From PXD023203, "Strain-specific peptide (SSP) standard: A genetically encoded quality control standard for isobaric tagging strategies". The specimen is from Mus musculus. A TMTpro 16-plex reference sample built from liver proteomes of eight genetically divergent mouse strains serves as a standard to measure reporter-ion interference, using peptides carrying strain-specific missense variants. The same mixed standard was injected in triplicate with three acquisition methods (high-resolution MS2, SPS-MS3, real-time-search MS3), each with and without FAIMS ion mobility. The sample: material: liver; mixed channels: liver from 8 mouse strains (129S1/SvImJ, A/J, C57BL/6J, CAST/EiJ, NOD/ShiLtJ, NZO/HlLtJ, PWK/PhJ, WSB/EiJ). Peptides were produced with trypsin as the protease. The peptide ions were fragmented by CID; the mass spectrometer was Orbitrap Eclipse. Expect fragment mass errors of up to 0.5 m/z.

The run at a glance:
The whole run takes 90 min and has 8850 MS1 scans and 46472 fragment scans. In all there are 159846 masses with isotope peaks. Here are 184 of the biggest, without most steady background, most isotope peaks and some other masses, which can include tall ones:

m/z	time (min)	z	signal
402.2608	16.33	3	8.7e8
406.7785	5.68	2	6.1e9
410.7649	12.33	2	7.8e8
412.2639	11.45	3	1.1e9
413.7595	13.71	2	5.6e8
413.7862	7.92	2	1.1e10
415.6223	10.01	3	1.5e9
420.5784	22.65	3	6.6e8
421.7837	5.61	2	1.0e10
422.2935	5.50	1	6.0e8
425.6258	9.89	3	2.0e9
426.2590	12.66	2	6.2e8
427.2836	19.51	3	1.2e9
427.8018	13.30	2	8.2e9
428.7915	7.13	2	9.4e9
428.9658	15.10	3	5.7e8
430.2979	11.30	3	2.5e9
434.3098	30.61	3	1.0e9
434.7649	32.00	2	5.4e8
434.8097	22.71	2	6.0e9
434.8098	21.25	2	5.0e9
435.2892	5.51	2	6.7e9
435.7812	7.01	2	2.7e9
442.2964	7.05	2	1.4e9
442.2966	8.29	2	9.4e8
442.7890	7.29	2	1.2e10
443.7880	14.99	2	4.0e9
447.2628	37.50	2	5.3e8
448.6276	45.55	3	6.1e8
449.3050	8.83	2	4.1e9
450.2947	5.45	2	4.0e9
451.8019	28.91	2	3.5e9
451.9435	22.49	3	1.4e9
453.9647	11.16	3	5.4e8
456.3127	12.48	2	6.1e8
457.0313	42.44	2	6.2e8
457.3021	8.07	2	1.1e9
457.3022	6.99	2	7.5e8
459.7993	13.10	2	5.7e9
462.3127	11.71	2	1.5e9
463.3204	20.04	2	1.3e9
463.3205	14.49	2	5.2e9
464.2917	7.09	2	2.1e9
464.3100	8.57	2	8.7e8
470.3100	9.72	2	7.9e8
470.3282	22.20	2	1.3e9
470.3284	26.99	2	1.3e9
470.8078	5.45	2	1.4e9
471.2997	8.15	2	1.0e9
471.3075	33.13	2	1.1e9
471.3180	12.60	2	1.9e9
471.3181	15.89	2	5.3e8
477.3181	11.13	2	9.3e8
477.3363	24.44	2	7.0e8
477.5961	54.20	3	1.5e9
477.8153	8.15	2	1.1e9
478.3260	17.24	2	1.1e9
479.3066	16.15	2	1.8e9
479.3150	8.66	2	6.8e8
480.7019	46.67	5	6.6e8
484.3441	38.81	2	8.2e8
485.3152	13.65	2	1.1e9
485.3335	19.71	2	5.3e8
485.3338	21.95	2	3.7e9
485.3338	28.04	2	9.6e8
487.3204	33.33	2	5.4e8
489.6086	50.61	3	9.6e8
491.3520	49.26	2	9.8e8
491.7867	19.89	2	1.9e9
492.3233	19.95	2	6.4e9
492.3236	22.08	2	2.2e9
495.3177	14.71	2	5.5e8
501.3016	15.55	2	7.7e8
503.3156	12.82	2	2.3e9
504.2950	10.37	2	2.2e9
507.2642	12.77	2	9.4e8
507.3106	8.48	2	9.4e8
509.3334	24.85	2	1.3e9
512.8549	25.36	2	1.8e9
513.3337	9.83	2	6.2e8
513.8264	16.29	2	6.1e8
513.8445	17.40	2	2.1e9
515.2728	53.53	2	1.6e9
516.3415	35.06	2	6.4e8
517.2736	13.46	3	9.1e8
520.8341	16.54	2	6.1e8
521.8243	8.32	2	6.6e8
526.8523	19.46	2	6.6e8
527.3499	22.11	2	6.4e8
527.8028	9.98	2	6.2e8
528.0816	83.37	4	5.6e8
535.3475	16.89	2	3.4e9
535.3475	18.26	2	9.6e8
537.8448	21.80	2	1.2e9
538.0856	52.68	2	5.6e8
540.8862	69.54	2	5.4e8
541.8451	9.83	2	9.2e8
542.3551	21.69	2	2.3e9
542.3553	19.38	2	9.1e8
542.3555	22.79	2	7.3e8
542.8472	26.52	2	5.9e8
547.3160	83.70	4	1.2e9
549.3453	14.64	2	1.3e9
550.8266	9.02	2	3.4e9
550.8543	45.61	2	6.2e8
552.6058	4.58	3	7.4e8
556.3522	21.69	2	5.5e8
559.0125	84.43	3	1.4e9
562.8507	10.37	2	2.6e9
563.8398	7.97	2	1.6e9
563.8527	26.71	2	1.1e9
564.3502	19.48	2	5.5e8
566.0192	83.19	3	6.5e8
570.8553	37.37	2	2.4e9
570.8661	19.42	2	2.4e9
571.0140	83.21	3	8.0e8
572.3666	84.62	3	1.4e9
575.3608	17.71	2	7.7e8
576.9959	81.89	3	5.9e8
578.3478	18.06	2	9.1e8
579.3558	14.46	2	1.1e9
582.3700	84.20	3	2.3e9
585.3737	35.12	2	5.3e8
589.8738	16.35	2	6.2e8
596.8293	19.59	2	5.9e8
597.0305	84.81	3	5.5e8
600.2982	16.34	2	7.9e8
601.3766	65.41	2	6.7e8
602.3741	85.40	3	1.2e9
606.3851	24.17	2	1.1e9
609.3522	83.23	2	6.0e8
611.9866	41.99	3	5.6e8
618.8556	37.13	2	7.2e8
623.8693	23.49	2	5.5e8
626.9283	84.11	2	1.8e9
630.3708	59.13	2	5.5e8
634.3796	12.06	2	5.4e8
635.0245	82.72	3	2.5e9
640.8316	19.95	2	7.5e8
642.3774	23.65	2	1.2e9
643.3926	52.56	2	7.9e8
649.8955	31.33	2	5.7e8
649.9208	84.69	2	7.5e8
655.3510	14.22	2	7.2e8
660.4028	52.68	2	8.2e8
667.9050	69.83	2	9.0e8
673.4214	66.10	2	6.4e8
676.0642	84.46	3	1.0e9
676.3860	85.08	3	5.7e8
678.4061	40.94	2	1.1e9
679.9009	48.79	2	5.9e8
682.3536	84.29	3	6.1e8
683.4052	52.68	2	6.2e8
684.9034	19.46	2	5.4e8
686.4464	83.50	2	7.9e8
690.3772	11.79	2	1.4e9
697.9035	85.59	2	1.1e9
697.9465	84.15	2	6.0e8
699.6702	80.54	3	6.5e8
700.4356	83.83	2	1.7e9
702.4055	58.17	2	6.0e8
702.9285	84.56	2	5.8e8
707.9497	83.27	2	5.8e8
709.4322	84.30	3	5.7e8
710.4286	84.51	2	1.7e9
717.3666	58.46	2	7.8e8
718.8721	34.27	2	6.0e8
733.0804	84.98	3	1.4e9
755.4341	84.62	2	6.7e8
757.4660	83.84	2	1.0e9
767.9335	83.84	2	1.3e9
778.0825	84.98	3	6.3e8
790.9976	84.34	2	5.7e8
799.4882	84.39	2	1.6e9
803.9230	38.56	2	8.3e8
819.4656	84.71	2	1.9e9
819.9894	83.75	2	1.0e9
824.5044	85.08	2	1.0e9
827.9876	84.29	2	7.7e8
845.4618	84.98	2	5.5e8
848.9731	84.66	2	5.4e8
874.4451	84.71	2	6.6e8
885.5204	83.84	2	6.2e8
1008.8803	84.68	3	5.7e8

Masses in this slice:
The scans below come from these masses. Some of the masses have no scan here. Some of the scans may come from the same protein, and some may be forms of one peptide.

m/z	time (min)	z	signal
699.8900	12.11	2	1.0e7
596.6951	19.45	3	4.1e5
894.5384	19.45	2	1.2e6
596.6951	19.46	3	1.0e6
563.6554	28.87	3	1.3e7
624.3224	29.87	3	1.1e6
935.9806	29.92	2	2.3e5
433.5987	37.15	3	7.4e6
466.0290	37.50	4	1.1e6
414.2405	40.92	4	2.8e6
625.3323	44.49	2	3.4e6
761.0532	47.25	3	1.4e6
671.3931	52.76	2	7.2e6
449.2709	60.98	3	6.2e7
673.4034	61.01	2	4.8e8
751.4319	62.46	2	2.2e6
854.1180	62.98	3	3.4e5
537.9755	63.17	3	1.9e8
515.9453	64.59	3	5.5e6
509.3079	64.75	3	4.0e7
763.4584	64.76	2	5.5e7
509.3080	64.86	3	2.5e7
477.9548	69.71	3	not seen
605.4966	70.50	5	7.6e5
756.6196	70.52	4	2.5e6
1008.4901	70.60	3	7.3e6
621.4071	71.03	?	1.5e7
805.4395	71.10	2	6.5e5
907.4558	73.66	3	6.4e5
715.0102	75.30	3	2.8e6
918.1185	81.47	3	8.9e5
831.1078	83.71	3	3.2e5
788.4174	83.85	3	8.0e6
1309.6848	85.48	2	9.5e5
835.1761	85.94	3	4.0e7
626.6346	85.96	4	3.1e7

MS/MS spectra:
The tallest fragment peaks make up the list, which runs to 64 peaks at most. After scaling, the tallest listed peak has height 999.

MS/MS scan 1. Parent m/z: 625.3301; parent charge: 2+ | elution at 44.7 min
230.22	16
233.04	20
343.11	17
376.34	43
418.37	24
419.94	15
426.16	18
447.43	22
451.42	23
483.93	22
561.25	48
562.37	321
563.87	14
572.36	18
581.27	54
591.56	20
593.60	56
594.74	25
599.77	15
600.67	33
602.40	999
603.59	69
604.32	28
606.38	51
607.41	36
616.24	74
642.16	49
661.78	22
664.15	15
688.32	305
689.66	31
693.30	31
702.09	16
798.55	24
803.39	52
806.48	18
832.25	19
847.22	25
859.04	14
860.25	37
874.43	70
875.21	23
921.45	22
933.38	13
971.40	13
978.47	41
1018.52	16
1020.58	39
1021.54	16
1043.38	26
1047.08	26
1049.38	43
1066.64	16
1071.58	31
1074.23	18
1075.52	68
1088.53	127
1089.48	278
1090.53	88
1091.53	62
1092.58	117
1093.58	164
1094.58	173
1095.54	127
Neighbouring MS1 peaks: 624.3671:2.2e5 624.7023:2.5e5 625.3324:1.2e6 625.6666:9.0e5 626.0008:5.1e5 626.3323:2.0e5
Call: (+304.21)-AADMLS(+27.99)GPR (confidence 90%)
Peak assignments: 688.32 y6, 803.39 y7, 874.43 y8, 376.34 b1, 447.43 b2, 562.37 b3, 693.30 b4, 806.48 b5, 921.45 b6, 978.47 b7, 1075.52 b8

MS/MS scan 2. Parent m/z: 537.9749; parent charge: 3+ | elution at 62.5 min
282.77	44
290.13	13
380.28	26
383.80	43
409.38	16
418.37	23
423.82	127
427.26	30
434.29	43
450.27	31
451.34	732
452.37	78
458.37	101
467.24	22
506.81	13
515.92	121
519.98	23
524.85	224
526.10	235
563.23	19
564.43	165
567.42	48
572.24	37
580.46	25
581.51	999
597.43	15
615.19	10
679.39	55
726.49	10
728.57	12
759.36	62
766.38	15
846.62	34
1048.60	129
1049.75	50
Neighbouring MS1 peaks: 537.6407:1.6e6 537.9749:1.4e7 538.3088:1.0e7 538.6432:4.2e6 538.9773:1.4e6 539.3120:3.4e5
Call: (+304.21)-EPDLSSDIK(+304.21) (confidence 99%)
Peak assignments: 451.34 y1, 564.43 y2, 282.77 y2^2+, 679.39 y3, 383.80 y4^2+, 427.26 y5^2+, 759.36 b4, 380.28 b4^2+, 846.62 b5, 423.82 b5^2+, 467.24 b6^2+, 1048.60 b7, 524.85 b7^2+, 581.51 b8^2+, 418.37 y5-H2O^2+, 458.37 b6-H2O^2+, 515.92 b7-H2O^2+, 572.24 b8-H2O^2+, 452.37 y1 isotope, 1049.75 b7 isotope

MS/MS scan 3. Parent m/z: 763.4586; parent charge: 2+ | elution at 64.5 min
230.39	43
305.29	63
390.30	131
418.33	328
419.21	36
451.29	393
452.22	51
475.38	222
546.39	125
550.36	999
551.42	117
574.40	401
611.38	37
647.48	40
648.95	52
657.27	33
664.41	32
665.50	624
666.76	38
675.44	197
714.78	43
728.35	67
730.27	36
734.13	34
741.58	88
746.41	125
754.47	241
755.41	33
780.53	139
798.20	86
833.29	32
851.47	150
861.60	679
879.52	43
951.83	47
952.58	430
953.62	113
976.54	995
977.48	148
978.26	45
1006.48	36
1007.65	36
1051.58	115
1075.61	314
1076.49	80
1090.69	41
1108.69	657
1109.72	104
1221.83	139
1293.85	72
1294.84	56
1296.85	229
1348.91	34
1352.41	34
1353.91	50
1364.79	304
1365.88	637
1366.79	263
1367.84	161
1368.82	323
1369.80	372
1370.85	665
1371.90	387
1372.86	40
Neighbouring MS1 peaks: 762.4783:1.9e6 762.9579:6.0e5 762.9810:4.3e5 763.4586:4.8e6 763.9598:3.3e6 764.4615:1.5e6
Call: (+304.21)-LGVTADDVK(+304.21) (confidence 99%)
Peak assignments: 451.29 y1, 550.36 y2, 665.50 y3, 780.53 y4, 851.47 y5, 952.58 y6, 1051.58 y7, 1108.69 y8, 418.33 b1, 475.38 b2, 574.40 b3, 675.44 b4, 746.41 b5, 861.60 b6, 976.54 b7, 1075.61 b8, 1090.69 y8-H2O, 728.35 b5-H2O, 390.30 a1, 546.39 a3, 754.47 p-H2O^2+, 419.21 b1 isotope, 452.22 y1 isotope, 551.42 y2 isotope, 953.62 y6 isotope, 977.48 b7 isotope, 1076.49 b8 isotope, 1109.72 y8 isotope

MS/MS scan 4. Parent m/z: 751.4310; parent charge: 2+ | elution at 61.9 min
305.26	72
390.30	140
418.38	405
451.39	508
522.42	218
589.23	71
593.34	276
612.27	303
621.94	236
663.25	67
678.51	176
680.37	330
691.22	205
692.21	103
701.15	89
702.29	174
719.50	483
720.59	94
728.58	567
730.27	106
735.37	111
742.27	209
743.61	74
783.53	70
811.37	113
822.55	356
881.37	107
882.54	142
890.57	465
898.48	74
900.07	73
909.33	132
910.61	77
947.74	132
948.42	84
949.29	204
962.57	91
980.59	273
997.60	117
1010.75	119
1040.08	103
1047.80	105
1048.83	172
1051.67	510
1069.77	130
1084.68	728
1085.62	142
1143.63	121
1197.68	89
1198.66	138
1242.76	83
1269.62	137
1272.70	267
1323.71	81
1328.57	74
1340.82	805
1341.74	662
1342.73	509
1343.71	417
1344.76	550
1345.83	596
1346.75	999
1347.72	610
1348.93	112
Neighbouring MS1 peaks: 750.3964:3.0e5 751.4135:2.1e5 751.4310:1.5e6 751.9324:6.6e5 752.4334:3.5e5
Call: (+304.21)-LSS(+27.99)AMSAAK(+304.21) (confidence 75%) / (+304.21)-LS(+27.99)SAMSAAK(+304.21) (confidence 15%)
The peaks do not settle the modification site.
Peak assignments (best match): 451.39 y1, 522.42 y2, 593.34 y3, 680.37 y4, 882.54 y6, 997.60 y7, 1084.68 y8, 418.38 b1, 822.55 b5, 980.59 b7, 1051.67 b8, 962.57 b7-H2O, 390.30 a1, 1085.62 y8 isotope

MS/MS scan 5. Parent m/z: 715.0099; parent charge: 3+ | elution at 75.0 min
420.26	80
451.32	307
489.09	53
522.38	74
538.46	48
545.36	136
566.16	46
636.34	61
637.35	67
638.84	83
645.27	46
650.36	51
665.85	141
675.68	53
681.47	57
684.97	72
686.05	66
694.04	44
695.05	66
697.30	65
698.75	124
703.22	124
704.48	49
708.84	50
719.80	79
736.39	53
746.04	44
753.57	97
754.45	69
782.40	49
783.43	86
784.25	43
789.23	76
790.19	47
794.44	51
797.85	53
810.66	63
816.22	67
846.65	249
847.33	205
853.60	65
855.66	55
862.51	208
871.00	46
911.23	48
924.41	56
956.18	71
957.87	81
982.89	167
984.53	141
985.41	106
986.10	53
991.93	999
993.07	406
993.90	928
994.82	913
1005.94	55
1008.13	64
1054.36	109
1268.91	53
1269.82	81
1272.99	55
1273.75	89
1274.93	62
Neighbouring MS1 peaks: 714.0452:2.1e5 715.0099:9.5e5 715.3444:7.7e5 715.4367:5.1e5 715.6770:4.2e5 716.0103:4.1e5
Call: unidentified

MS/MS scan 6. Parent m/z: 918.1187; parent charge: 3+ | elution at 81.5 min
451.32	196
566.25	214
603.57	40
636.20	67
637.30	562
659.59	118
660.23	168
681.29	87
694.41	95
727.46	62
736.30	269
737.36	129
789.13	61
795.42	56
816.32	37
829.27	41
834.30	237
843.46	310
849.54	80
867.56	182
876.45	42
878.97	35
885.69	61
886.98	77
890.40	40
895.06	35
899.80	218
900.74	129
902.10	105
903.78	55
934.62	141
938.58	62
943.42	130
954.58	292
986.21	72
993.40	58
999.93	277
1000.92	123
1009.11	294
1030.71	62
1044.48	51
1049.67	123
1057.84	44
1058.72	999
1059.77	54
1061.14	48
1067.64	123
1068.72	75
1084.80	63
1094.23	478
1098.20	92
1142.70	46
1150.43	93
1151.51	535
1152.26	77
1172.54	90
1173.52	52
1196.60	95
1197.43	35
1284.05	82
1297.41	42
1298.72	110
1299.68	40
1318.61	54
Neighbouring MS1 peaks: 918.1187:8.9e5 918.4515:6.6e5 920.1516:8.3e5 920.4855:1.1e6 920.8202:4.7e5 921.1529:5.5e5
Call: (+304.21)-FHTVRDEEC(+47.98)SELSMVADK(+304.21) (confidence 85%)
Peak assignments: 451.32 y1, 566.25 y2, 637.30 y3, 736.30 y4, 867.56 y5, 954.58 y6, 1067.64 y7, 1196.60 y8, 1318.61 b8, 660.23 b8^2+, 843.46 b11^2+, 899.80 b12^2+, 943.42 b13^2+, 1009.11 b14^2+, 1058.72 b15^2+, 1094.23 b16^2+, 849.54 y5-H2O, 1172.54 b7-NH3, 834.30 b11-H2O^2+, 934.62 b13-H2O^2+, 999.93 b14-H2O^2+, 1049.67 b15-H2O^2+ or y7-H2O, 1151.51 b17^2+ or y17^2+, 737.36 y4 isotope, 1068.72 y7 isotope, 1173.52 b7-NH3 isotope, 1197.43 y8 isotope

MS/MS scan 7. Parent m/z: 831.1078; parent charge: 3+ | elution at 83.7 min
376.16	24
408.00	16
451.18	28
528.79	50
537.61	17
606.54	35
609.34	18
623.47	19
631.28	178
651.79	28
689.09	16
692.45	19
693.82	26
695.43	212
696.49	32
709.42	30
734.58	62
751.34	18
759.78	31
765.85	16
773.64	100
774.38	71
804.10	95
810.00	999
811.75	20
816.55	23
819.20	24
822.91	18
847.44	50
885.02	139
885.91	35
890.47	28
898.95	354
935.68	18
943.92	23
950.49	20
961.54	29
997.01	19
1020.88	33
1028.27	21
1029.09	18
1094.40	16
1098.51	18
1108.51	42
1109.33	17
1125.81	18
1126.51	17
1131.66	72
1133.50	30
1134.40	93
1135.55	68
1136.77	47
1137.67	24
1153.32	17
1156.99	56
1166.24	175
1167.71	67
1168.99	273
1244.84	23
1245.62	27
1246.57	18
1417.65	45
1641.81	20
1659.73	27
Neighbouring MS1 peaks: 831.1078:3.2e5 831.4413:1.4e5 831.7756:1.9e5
Call: (+304.21)-MGLQINFHGDELHPM(+15.99)K(+304.21) (confidence 99%)
Peak assignments: 451.18 y1, 695.43 y3, 606.54 b3, 734.58 b4, 847.44 b5, 961.54 b6, 1108.51 b7, 1245.62 b8, 651.79 b9^2+, 1417.65 b10, 709.42 b10^2+, 773.64 b11^2+, 1659.73 b12, 898.95 b13^2+, 1020.88 b15^2+, 1641.81 b12-H2O, 696.49 y3 isotope, 1109.33 b7 isotope

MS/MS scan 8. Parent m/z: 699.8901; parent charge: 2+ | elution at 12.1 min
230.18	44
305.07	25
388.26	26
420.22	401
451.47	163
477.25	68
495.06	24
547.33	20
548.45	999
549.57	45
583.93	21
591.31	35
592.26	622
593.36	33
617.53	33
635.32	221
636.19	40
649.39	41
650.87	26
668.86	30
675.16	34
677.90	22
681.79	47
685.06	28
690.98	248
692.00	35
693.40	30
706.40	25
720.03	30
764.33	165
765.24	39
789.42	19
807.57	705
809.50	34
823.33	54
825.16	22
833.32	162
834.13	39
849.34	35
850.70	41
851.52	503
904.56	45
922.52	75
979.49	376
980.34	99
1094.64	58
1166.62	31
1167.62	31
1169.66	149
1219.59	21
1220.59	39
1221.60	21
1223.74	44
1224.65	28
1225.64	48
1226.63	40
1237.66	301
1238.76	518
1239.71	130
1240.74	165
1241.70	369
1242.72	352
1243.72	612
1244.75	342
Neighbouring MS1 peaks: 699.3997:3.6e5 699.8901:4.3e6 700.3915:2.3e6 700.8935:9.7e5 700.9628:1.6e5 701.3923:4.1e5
Call: (+304.21)-QDSESPK(+304.21) (confidence 55%) / (+304.21)-DQSESPK(+304.21) (confidence 10%)
The peaks leave doubt about the order of one residue pair.
Peak assignments (best match): 451.47 y1, 851.52 y5, 833.32 b5-H2O, 548.45 y2 or b2, 635.32 b3 or y3, 764.33 b4 or y4, 690.98 p-H2O^2+, 834.13 b5-H2O isotope

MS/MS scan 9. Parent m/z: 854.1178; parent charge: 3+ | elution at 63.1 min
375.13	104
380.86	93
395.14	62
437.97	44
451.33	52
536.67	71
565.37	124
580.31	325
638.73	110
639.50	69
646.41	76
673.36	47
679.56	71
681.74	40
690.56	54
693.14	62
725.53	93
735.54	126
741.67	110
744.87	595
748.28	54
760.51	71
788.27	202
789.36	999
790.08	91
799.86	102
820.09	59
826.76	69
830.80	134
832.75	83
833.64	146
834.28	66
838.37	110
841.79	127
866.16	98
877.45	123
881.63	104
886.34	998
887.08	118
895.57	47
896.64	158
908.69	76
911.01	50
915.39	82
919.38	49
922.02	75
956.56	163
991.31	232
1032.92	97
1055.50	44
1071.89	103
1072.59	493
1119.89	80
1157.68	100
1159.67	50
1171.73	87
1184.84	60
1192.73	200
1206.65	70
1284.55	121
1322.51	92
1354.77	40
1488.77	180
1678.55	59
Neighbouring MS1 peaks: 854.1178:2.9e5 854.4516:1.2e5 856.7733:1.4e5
Call: (+304.21)-QEQVPGEPDPQGVSEVEK(+304.21) (confidence 99%)
Peak assignments: 451.33 y1, 580.31 y2, 679.56 y3, 895.57 y5, 638.73 y9^2+, 1488.77 y11, 744.87 y11^2+, 838.37 y13^2+, 789.36 b4, 395.14 b4^2+, 1072.59 b7, 1284.55 b9, 833.64 b13^2+, 673.36 b3-NH3, 886.34 b5 or y14^2+

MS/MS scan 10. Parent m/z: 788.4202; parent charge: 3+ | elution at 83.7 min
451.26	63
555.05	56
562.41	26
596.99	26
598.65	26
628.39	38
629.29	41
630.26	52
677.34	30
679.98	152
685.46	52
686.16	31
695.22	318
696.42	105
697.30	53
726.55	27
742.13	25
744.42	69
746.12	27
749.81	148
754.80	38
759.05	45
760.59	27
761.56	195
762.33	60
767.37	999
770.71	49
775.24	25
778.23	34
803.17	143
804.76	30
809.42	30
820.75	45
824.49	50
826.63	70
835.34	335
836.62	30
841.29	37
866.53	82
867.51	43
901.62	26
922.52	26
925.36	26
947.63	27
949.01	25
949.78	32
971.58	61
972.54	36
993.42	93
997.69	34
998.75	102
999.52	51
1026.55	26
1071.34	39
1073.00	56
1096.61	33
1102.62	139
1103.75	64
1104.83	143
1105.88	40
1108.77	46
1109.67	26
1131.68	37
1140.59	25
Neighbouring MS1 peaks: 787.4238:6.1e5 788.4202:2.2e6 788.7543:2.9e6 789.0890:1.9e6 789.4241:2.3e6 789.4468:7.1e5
Call: (+304.21)-VYGTVFHM(+15.99)NQGNPFK(+304.21) (confidence 98%)
Peak assignments: 451.26 y1, 695.22 y3, 809.42 y4, 866.53 y5, 824.49 b5, 971.58 b6, 749.81 b10^2+, 835.34 b12^2+, 867.51 y5 isotope, 972.54 b6 isotope

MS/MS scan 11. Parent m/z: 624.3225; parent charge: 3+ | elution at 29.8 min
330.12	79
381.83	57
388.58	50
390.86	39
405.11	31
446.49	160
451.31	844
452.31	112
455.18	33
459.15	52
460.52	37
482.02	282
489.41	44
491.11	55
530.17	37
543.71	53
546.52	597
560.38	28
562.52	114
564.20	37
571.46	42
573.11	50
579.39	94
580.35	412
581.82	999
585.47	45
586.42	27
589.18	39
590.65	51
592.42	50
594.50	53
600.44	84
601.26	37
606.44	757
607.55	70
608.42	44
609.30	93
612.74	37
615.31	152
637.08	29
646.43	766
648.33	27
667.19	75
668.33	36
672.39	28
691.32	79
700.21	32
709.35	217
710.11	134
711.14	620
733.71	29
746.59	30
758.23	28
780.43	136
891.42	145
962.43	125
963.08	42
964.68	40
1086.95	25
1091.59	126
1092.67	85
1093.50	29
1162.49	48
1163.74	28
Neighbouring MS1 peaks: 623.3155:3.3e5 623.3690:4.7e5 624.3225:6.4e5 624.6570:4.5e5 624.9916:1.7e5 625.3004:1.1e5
Call: (+304.21)-EGEEAAAEAEEK(+304.21) (confidence 98%)
Peak assignments: 451.31 y1, 580.35 y2, 709.35 y3, 780.43 y4, 455.18 y5^2+, 891.42 b6, 446.49 b6^2+, 962.43 b7, 1091.59 b8, 546.52 b8^2+, 1162.49 b9, 581.82 b9^2+, 646.43 b10^2+, 711.14 b11^2+, 482.02 b7^2+ or y6-H2O^2+, 452.31 y1 isotope, 1092.67 b8 isotope

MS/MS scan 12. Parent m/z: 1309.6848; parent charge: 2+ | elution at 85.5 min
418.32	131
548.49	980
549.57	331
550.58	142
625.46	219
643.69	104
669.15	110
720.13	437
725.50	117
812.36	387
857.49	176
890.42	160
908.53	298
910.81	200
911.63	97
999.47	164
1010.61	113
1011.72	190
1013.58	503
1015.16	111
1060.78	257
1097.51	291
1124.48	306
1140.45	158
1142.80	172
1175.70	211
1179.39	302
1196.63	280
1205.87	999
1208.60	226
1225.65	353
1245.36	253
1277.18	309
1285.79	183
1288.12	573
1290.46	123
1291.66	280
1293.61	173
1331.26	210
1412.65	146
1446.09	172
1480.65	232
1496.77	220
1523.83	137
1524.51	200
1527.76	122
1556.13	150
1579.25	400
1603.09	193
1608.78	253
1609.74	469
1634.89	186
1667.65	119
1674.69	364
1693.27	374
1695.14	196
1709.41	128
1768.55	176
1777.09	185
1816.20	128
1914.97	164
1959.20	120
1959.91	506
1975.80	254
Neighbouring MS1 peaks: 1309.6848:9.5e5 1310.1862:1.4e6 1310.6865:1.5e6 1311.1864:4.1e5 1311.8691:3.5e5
Call: (+304.21)-AGEYSVTYDGFNTFTIPK(+304.21) (confidence 90%)
Peak assignments: 548.49 y2, 1010.61 y6, 1124.48 y7, 725.50 b4, 812.36 b5, 1175.70 b8, 1290.46 b9, 1608.78 b12, 549.57 y2 isotope

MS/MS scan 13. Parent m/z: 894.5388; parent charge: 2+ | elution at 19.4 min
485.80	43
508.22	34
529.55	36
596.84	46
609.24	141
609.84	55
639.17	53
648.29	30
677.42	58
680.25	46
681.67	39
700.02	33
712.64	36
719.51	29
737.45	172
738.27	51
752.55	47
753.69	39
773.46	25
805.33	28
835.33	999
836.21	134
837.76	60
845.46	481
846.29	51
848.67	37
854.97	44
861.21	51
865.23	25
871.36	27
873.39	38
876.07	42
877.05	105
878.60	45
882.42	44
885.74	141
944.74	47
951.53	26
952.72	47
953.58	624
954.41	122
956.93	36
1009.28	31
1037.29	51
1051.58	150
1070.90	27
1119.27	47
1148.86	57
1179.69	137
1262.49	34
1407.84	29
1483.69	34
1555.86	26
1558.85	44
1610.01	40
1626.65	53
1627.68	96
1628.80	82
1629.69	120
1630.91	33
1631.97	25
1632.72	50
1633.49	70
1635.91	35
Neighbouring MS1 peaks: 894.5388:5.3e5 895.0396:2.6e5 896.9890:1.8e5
Call: (+304.21)-K(+304.21)TDPETGK(+304.21) (confidence 95%)
Peak assignments: 508.22 y2, 609.24 y3, 835.33 y5, 1051.58 y7, 737.45 b1, 953.58 b3, 1179.69 b5, 885.74 p-H2O^2+, 836.21 y5 isotope, 954.41 b3 isotope

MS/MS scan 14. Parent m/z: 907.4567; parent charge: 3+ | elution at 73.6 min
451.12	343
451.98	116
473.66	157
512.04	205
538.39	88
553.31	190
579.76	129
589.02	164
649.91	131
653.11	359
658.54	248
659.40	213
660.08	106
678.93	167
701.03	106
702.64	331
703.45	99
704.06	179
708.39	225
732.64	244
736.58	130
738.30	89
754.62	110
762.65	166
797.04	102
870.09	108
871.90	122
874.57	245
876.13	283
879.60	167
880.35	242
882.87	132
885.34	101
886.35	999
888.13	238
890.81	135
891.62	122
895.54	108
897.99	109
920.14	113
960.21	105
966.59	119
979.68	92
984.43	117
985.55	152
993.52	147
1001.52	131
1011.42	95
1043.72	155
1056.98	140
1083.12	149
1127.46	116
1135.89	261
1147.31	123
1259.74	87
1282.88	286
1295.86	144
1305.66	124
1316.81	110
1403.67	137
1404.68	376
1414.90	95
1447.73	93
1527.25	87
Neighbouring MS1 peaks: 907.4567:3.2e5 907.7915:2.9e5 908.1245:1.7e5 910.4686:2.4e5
Relative to scan 6, this peptide measures about 31.99 Da lighter. Recurring here: scan 6's b8^2+, y1 and y4.
Call: (+304.21)-FHTVRDEECSELSM(+15.99)VADK(+304.21) (confidence 99%)
Peak assignments: 451.12 y1, 736.58 y4, 966.59 y14^2+, 660.08 b8^2+, 876.13 b12^2+, 1135.89 b17^2+, 1403.67 b9-H2O, 451.98 y1 isotope

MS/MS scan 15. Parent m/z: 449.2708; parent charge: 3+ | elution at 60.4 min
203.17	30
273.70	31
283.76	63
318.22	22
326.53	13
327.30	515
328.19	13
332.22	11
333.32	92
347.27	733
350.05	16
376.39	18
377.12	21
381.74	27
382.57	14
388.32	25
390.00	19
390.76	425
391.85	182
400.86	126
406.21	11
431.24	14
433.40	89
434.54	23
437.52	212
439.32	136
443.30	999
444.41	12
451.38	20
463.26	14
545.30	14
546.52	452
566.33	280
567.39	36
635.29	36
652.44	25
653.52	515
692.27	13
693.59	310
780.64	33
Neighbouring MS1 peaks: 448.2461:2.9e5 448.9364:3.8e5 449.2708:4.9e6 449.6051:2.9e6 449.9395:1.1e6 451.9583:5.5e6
Call: (+304.21)-FIAGSDK(+304.21) (confidence 85%)
Peak assignments: 451.38 y1, 566.33 y2, 653.52 y3, 327.30 y3^2+, 693.59 b4, 347.27 b4^2+, 780.64 b5, 390.76 b5^2+, 433.40 y1-H2O, 443.30 p-H2O^3+, 434.54 y1-H2O isotope, 567.39 y2 isotope

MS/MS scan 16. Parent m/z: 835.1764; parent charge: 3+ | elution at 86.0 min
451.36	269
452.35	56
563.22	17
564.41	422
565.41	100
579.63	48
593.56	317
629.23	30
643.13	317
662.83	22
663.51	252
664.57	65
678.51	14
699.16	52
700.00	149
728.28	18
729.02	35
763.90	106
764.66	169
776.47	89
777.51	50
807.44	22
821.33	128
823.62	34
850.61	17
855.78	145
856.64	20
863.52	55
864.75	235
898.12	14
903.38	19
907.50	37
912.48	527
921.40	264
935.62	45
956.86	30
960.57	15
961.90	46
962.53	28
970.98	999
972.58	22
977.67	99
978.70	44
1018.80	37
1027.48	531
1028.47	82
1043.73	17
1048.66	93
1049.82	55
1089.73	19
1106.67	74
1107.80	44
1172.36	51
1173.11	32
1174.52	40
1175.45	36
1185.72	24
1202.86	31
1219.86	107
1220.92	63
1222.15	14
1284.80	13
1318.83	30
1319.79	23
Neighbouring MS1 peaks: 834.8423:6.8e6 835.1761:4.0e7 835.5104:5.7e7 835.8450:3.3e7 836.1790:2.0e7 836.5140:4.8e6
Call: (+304.21)-LFLEQIHVLENSLVLK(+304.21) (confidence 99%)
Peak assignments: 451.36 y1, 564.41 y2, 663.51 y3, 863.52 y5, 977.67 y6, 1106.67 y7, 1219.86 y8, 1318.83 y9, 678.51 b3, 807.44 b4, 935.62 b5, 1048.66 b6, 1185.72 b7, 593.56 b7^2+, 1284.80 b8, 643.13 b8^2+, 763.90 b10^2+, 821.33 b11^2+, 864.75 b12^2+, 921.40 b13^2+, 970.98 b14^2+, 1027.48 b15^2+, 855.78 b12-H2O^2+, 912.48 b13-H2O^2+ or b13-NH3^2+, 452.35 y1 isotope, 664.57 y3 isotope, 978.70 y6 isotope, 1049.82 b6 isotope, 1107.80 y7 isotope, 1220.92 y8 isotope, 1319.79 y9 isotope

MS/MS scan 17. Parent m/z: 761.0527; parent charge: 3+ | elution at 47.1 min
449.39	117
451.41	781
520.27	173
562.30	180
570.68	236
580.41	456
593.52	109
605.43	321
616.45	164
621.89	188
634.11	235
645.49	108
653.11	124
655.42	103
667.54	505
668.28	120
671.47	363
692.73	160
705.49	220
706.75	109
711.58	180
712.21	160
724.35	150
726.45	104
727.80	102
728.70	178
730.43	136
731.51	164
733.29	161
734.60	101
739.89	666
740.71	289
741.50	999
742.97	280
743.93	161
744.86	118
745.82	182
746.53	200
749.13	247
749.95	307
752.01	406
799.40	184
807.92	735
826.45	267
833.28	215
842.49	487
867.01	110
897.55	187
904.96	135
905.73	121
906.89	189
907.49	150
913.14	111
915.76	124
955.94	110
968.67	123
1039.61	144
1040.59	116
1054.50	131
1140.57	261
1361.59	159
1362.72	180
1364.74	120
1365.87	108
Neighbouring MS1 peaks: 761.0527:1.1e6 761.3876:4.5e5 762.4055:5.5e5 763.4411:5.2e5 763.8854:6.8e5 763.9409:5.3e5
Call: (+304.21)-GTSFEAAATSGGSAS(+27.99)SEK(+304.21) (confidence 60%) / (+304.21)-GTSFEAAATSGGS(+27.99)ASSEK(+304.21) (confidence 25%)
The peaks do not settle the modification site.
Peak assignments (best match): 451.41 y1, 580.41 y2, 667.54 y3, 1054.50 y8, 621.89 y10^2+, 728.70 y13^2+, 826.45 b5, 897.55 b6, 968.67 b7, 1039.61 b8, 1140.57 b9, 671.47 b12^2+, 807.92 b15^2+, 605.43 b10-H2O^2+, 741.50 b14-H2O^2+, 842.49 b16-H2O^2+, 1040.59 b8 isotope

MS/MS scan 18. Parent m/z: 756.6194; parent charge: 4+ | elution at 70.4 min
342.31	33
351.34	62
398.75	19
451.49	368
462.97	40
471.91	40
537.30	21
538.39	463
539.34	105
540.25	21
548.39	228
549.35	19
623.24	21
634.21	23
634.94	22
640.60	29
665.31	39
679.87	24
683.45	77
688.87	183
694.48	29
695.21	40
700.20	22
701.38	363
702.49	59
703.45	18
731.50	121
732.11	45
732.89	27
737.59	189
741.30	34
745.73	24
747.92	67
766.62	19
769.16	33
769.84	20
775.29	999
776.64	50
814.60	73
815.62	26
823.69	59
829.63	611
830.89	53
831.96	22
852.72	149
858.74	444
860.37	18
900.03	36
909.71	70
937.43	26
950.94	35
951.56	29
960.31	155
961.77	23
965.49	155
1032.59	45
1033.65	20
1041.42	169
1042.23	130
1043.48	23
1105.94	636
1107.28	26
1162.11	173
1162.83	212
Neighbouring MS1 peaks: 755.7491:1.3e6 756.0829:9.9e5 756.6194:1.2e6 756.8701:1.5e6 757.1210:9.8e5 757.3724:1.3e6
Call: (+304.21)-EQEMGDDLDQHTNTYQIYSK(+304.21) (confidence 90%)
Peak assignments: 451.49 y1, 538.39 y2, 701.38 y3, 814.60 y4, 852.72 b12^2+, 909.71 b13^2+, 960.31 b14^2+, 1041.42 b15^2+, 1162.11 b17^2+, 683.45 y3-H2O, 1105.94 b16^2+ or y6, 539.34 y2 isotope, 702.49 y3 isotope, 815.62 y4 isotope

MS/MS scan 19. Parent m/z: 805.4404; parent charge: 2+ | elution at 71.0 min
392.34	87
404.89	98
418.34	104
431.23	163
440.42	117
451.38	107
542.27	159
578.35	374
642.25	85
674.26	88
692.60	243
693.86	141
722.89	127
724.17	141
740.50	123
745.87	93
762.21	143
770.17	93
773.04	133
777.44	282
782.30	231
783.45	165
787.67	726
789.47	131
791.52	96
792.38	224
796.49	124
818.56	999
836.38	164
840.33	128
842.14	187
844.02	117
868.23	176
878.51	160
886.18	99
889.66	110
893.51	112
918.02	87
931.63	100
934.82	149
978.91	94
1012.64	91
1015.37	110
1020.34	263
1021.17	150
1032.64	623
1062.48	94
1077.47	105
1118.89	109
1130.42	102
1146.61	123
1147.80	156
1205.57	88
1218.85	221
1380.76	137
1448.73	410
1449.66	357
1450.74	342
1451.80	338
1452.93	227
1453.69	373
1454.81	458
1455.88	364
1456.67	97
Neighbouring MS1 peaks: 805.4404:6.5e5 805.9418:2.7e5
Call: (+304.21)-SADVDSVVSGTLR (confidence 99%)
Peak assignments: 818.56 y8, 1032.64 y10, 1147.80 y11, 392.34 b1, 578.35 b3, 792.38 b5, 1146.61 b9-H2O, 796.49 p-H2O^2+

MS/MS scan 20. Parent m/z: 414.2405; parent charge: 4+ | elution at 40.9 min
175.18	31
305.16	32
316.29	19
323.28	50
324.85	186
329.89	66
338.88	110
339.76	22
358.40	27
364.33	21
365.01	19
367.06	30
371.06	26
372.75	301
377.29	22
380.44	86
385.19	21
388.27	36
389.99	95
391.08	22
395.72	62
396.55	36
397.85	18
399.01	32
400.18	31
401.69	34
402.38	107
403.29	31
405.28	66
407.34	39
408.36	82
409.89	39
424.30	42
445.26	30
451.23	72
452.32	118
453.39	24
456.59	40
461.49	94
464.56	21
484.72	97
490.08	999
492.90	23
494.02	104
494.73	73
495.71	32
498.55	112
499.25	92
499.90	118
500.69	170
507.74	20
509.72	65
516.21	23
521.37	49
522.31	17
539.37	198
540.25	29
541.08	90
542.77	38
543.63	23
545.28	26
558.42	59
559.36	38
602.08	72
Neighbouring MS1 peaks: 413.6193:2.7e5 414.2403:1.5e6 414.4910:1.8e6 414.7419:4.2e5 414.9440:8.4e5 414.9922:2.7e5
Call: no reliable match

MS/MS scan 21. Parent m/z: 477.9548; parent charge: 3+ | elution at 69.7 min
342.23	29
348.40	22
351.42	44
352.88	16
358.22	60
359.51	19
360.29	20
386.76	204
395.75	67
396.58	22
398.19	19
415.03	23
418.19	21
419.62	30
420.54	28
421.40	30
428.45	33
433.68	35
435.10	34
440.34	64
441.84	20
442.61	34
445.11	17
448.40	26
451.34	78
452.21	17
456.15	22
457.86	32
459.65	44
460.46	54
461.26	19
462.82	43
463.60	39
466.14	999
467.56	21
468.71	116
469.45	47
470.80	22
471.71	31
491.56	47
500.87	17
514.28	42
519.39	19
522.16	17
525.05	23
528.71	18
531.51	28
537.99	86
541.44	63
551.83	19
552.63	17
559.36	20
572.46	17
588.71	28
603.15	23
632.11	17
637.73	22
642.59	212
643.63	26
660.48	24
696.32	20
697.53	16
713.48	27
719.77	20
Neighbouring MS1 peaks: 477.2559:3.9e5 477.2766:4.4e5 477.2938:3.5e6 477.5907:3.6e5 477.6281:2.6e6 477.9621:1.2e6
Call: (+304.21)-ILSTAQRPLE (confidence 99%)
Peak assignments: 358.22 y3, 514.28 y4, 713.48 y6, 531.51 b2, 537.99 b7^2+, 386.76 b5-H2O^2+, 642.59 y5 or b9^2+

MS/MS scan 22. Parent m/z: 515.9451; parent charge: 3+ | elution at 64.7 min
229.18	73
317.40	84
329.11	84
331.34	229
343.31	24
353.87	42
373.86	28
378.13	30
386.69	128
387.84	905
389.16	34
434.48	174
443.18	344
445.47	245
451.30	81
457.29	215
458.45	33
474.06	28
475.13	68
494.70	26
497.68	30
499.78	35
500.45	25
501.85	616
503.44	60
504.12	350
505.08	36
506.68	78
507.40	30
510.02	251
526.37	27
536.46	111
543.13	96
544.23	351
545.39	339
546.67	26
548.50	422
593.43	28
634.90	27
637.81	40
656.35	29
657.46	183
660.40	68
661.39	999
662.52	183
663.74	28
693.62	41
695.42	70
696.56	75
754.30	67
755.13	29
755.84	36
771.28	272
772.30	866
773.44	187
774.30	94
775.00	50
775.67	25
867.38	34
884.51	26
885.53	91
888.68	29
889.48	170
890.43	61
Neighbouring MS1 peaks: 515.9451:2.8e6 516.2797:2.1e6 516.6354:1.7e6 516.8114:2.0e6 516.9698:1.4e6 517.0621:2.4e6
Call: (+304.21)-ENIIDLSNAN(-17.03)R (confidence 60%) / (+304.21)-ENIIDLSN(-17.03)ANR (confidence 10%)
The peaks do not settle the modification site.
Peak assignments (best match): 343.31 y3, 457.29 y4, 544.23 y5, 657.46 y6, 329.11 y6^2+, 772.30 y7, 386.69 y7^2+, 885.53 y8, 443.18 y8^2+, 499.78 y9^2+, 548.50 b2, 661.39 b3, 331.34 b3^2+, 387.84 b4^2+, 889.48 b5, 445.47 b5^2+, 501.85 b6^2+, 536.46 b7-H2O^2+, 434.48 b1 or y8-H2O^2+, 510.02 p-H2O^3+, 458.45 y4 isotope, 662.52 b3 isotope, 773.44 y7 isotope, 890.43 b5 isotope

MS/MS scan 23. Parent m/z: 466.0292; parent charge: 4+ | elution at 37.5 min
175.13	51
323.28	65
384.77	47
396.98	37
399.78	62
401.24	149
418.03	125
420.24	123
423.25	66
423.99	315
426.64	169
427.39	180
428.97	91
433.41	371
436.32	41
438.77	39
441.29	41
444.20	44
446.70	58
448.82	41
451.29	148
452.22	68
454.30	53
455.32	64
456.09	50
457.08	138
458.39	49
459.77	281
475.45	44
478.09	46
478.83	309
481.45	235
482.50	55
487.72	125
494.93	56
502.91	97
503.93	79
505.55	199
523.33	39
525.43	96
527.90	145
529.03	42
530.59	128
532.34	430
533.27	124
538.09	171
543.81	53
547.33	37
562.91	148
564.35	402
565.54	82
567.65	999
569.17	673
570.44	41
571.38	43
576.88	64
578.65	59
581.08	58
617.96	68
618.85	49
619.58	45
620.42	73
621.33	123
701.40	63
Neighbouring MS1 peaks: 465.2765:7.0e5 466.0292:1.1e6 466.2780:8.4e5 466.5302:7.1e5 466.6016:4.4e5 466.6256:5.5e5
Call: (+304.21)-DK(+304.21)PGGPHYILR (confidence 99%)
Peak assignments: 175.13 y1, 401.24 y3, 564.35 y4, 701.40 y5, 399.78 y6^2+, 457.08 y8^2+, 505.55 y9^2+, 481.45 y10^3+, 420.24 b1, 532.34 b5^2+, 433.41 b7^3+, 487.72 b8^3+, 525.43 b9^3+, 565.54 y4 isotope

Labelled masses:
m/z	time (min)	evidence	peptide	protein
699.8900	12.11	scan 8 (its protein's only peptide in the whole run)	(+304.21)-QDSESPK(+304.21) (uncertain)	Znf800, if the peptide is right (rests on one peptide)
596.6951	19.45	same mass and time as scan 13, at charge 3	(+304.21)-K(+304.21)TDPETGK(+304.21)	Gpd2
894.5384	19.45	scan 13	(+304.21)-K(+304.21)TDPETGK(+304.21)	Gpd2
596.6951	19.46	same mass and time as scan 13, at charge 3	(+304.21)-K(+304.21)TDPETGK(+304.21)	Gpd2
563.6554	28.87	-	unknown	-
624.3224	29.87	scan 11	(+304.21)-EGEEAAAEAEEK(+304.21)	Flii
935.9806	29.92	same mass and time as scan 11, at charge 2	(+304.21)-EGEEAAAEAEEK(+304.21)	Flii
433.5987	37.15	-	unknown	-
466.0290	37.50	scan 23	(+304.21)-DK(+304.21)PGGPHYILR	Aldh4a1
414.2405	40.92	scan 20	unknown	-
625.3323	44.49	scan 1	(+304.21)-AADMLS(+27.99)GPR	Aldh4a1
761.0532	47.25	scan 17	(+304.21)-GTSFEAAATSGGSAS(+27.99)SEK(+304.21) (site uncertain)	Etfa
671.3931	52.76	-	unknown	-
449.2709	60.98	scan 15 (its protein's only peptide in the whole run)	(+304.21)-FIAGSDK(+304.21)	Cfap57 (rests on one peptide)
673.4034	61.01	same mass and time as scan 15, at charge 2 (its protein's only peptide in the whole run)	(+304.21)-FIAGSDK(+304.21)	Cfap57 (rests on one peptide)
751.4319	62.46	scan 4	(+304.21)-LSS(+27.99)AMSAAK(+304.21) (site uncertain)	Mdh1
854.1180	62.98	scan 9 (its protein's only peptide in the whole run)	(+304.21)-QEQVPGEPDPQGVSEVEK(+304.21)	Ogfr (rests on one peptide)
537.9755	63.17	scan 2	(+304.21)-EPDLSSDIK(+304.21)	Mup11 (or a close relative)
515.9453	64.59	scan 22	(+304.21)-ENIIDLSNAN(-17.03)R (uncertain)	Mup11 (or a close relative), if the peptide is right
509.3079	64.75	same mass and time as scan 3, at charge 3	(+304.21)-LGVTADDVK(+304.21)	Mdh1
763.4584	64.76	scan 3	(+304.21)-LGVTADDVK(+304.21)	Mdh1
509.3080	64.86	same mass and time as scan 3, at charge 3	(+304.21)-LGVTADDVK(+304.21)	Mdh1
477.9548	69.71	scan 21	(+304.21)-ILSTAQRPLE	Xylb
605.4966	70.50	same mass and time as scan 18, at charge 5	(+304.21)-EQEMGDDLDQHTNTYQIYSK(+304.21)	Gm4952
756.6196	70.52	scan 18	(+304.21)-EQEMGDDLDQHTNTYQIYSK(+304.21)	Gm4952
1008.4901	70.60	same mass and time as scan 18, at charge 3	(+304.21)-EQEMGDDLDQHTNTYQIYSK(+304.21)	Gm4952
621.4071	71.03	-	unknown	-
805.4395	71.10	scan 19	(+304.21)-SADVDSVVSGTLR	Aldh4a1
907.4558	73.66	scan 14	(+304.21)-FHTVRDEECSELSM(+15.99)VADK(+304.21)	Mup11 (or a close relative)
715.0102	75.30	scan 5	unknown	-
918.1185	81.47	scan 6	(+304.21)-FHTVRDEEC(+47.98)SELSMVADK(+304.21)	Mup11 (or a close relative)
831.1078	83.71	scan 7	(+304.21)-MGLQINFHGDELHPM(+15.99)K(+304.21)	Amdhd1
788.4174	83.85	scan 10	(+304.21)-VYGTVFHM(+15.99)NQGNPFK(+304.21)	Gm4952
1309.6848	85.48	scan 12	(+304.21)-AGEYSVTYDGFNTFTIPK(+304.21)	Mup11 (or a close relative)
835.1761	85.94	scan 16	(+304.21)-LFLEQIHVLENSLVLK(+304.21)	Mup11 (or a close relative)
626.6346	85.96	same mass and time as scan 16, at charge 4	(+304.21)-LFLEQIHVLENSLVLK(+304.21)	Mup11 (or a close relative)

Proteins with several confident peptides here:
- Scans 1, 19 and 23: 3 peptides of Delta-1-pyrroline-5-carboxylate dehydrogenase, mitochondrial (Aldh4a1, Q8CHT0). These scans cover residues 130-138, 325-337 and 529-539 of its 562 residues.
- Scans 2, 6, 12, 14 and 16: 4 peptides of Major urinary protein 11 (Mup11, P04938). These scans cover residues 59-92, 96-113 and 142-150 of its 181 residues. Each could also come from a close relative. Scan 22 may belong here too.
- Scans 3 and 4: 2 peptides of Malate dehydrogenase, cytoplasmic (Mdh1, P14152). These scans cover residues 171-179 and 240-248 of its 334 residues.
- Scans 10 and 18: 2 peptides of Glycine N-acyltransferase-like protein (Gm4952, Q5FW57). These scans cover residues 27-41 and 61-80 of its 296 residues.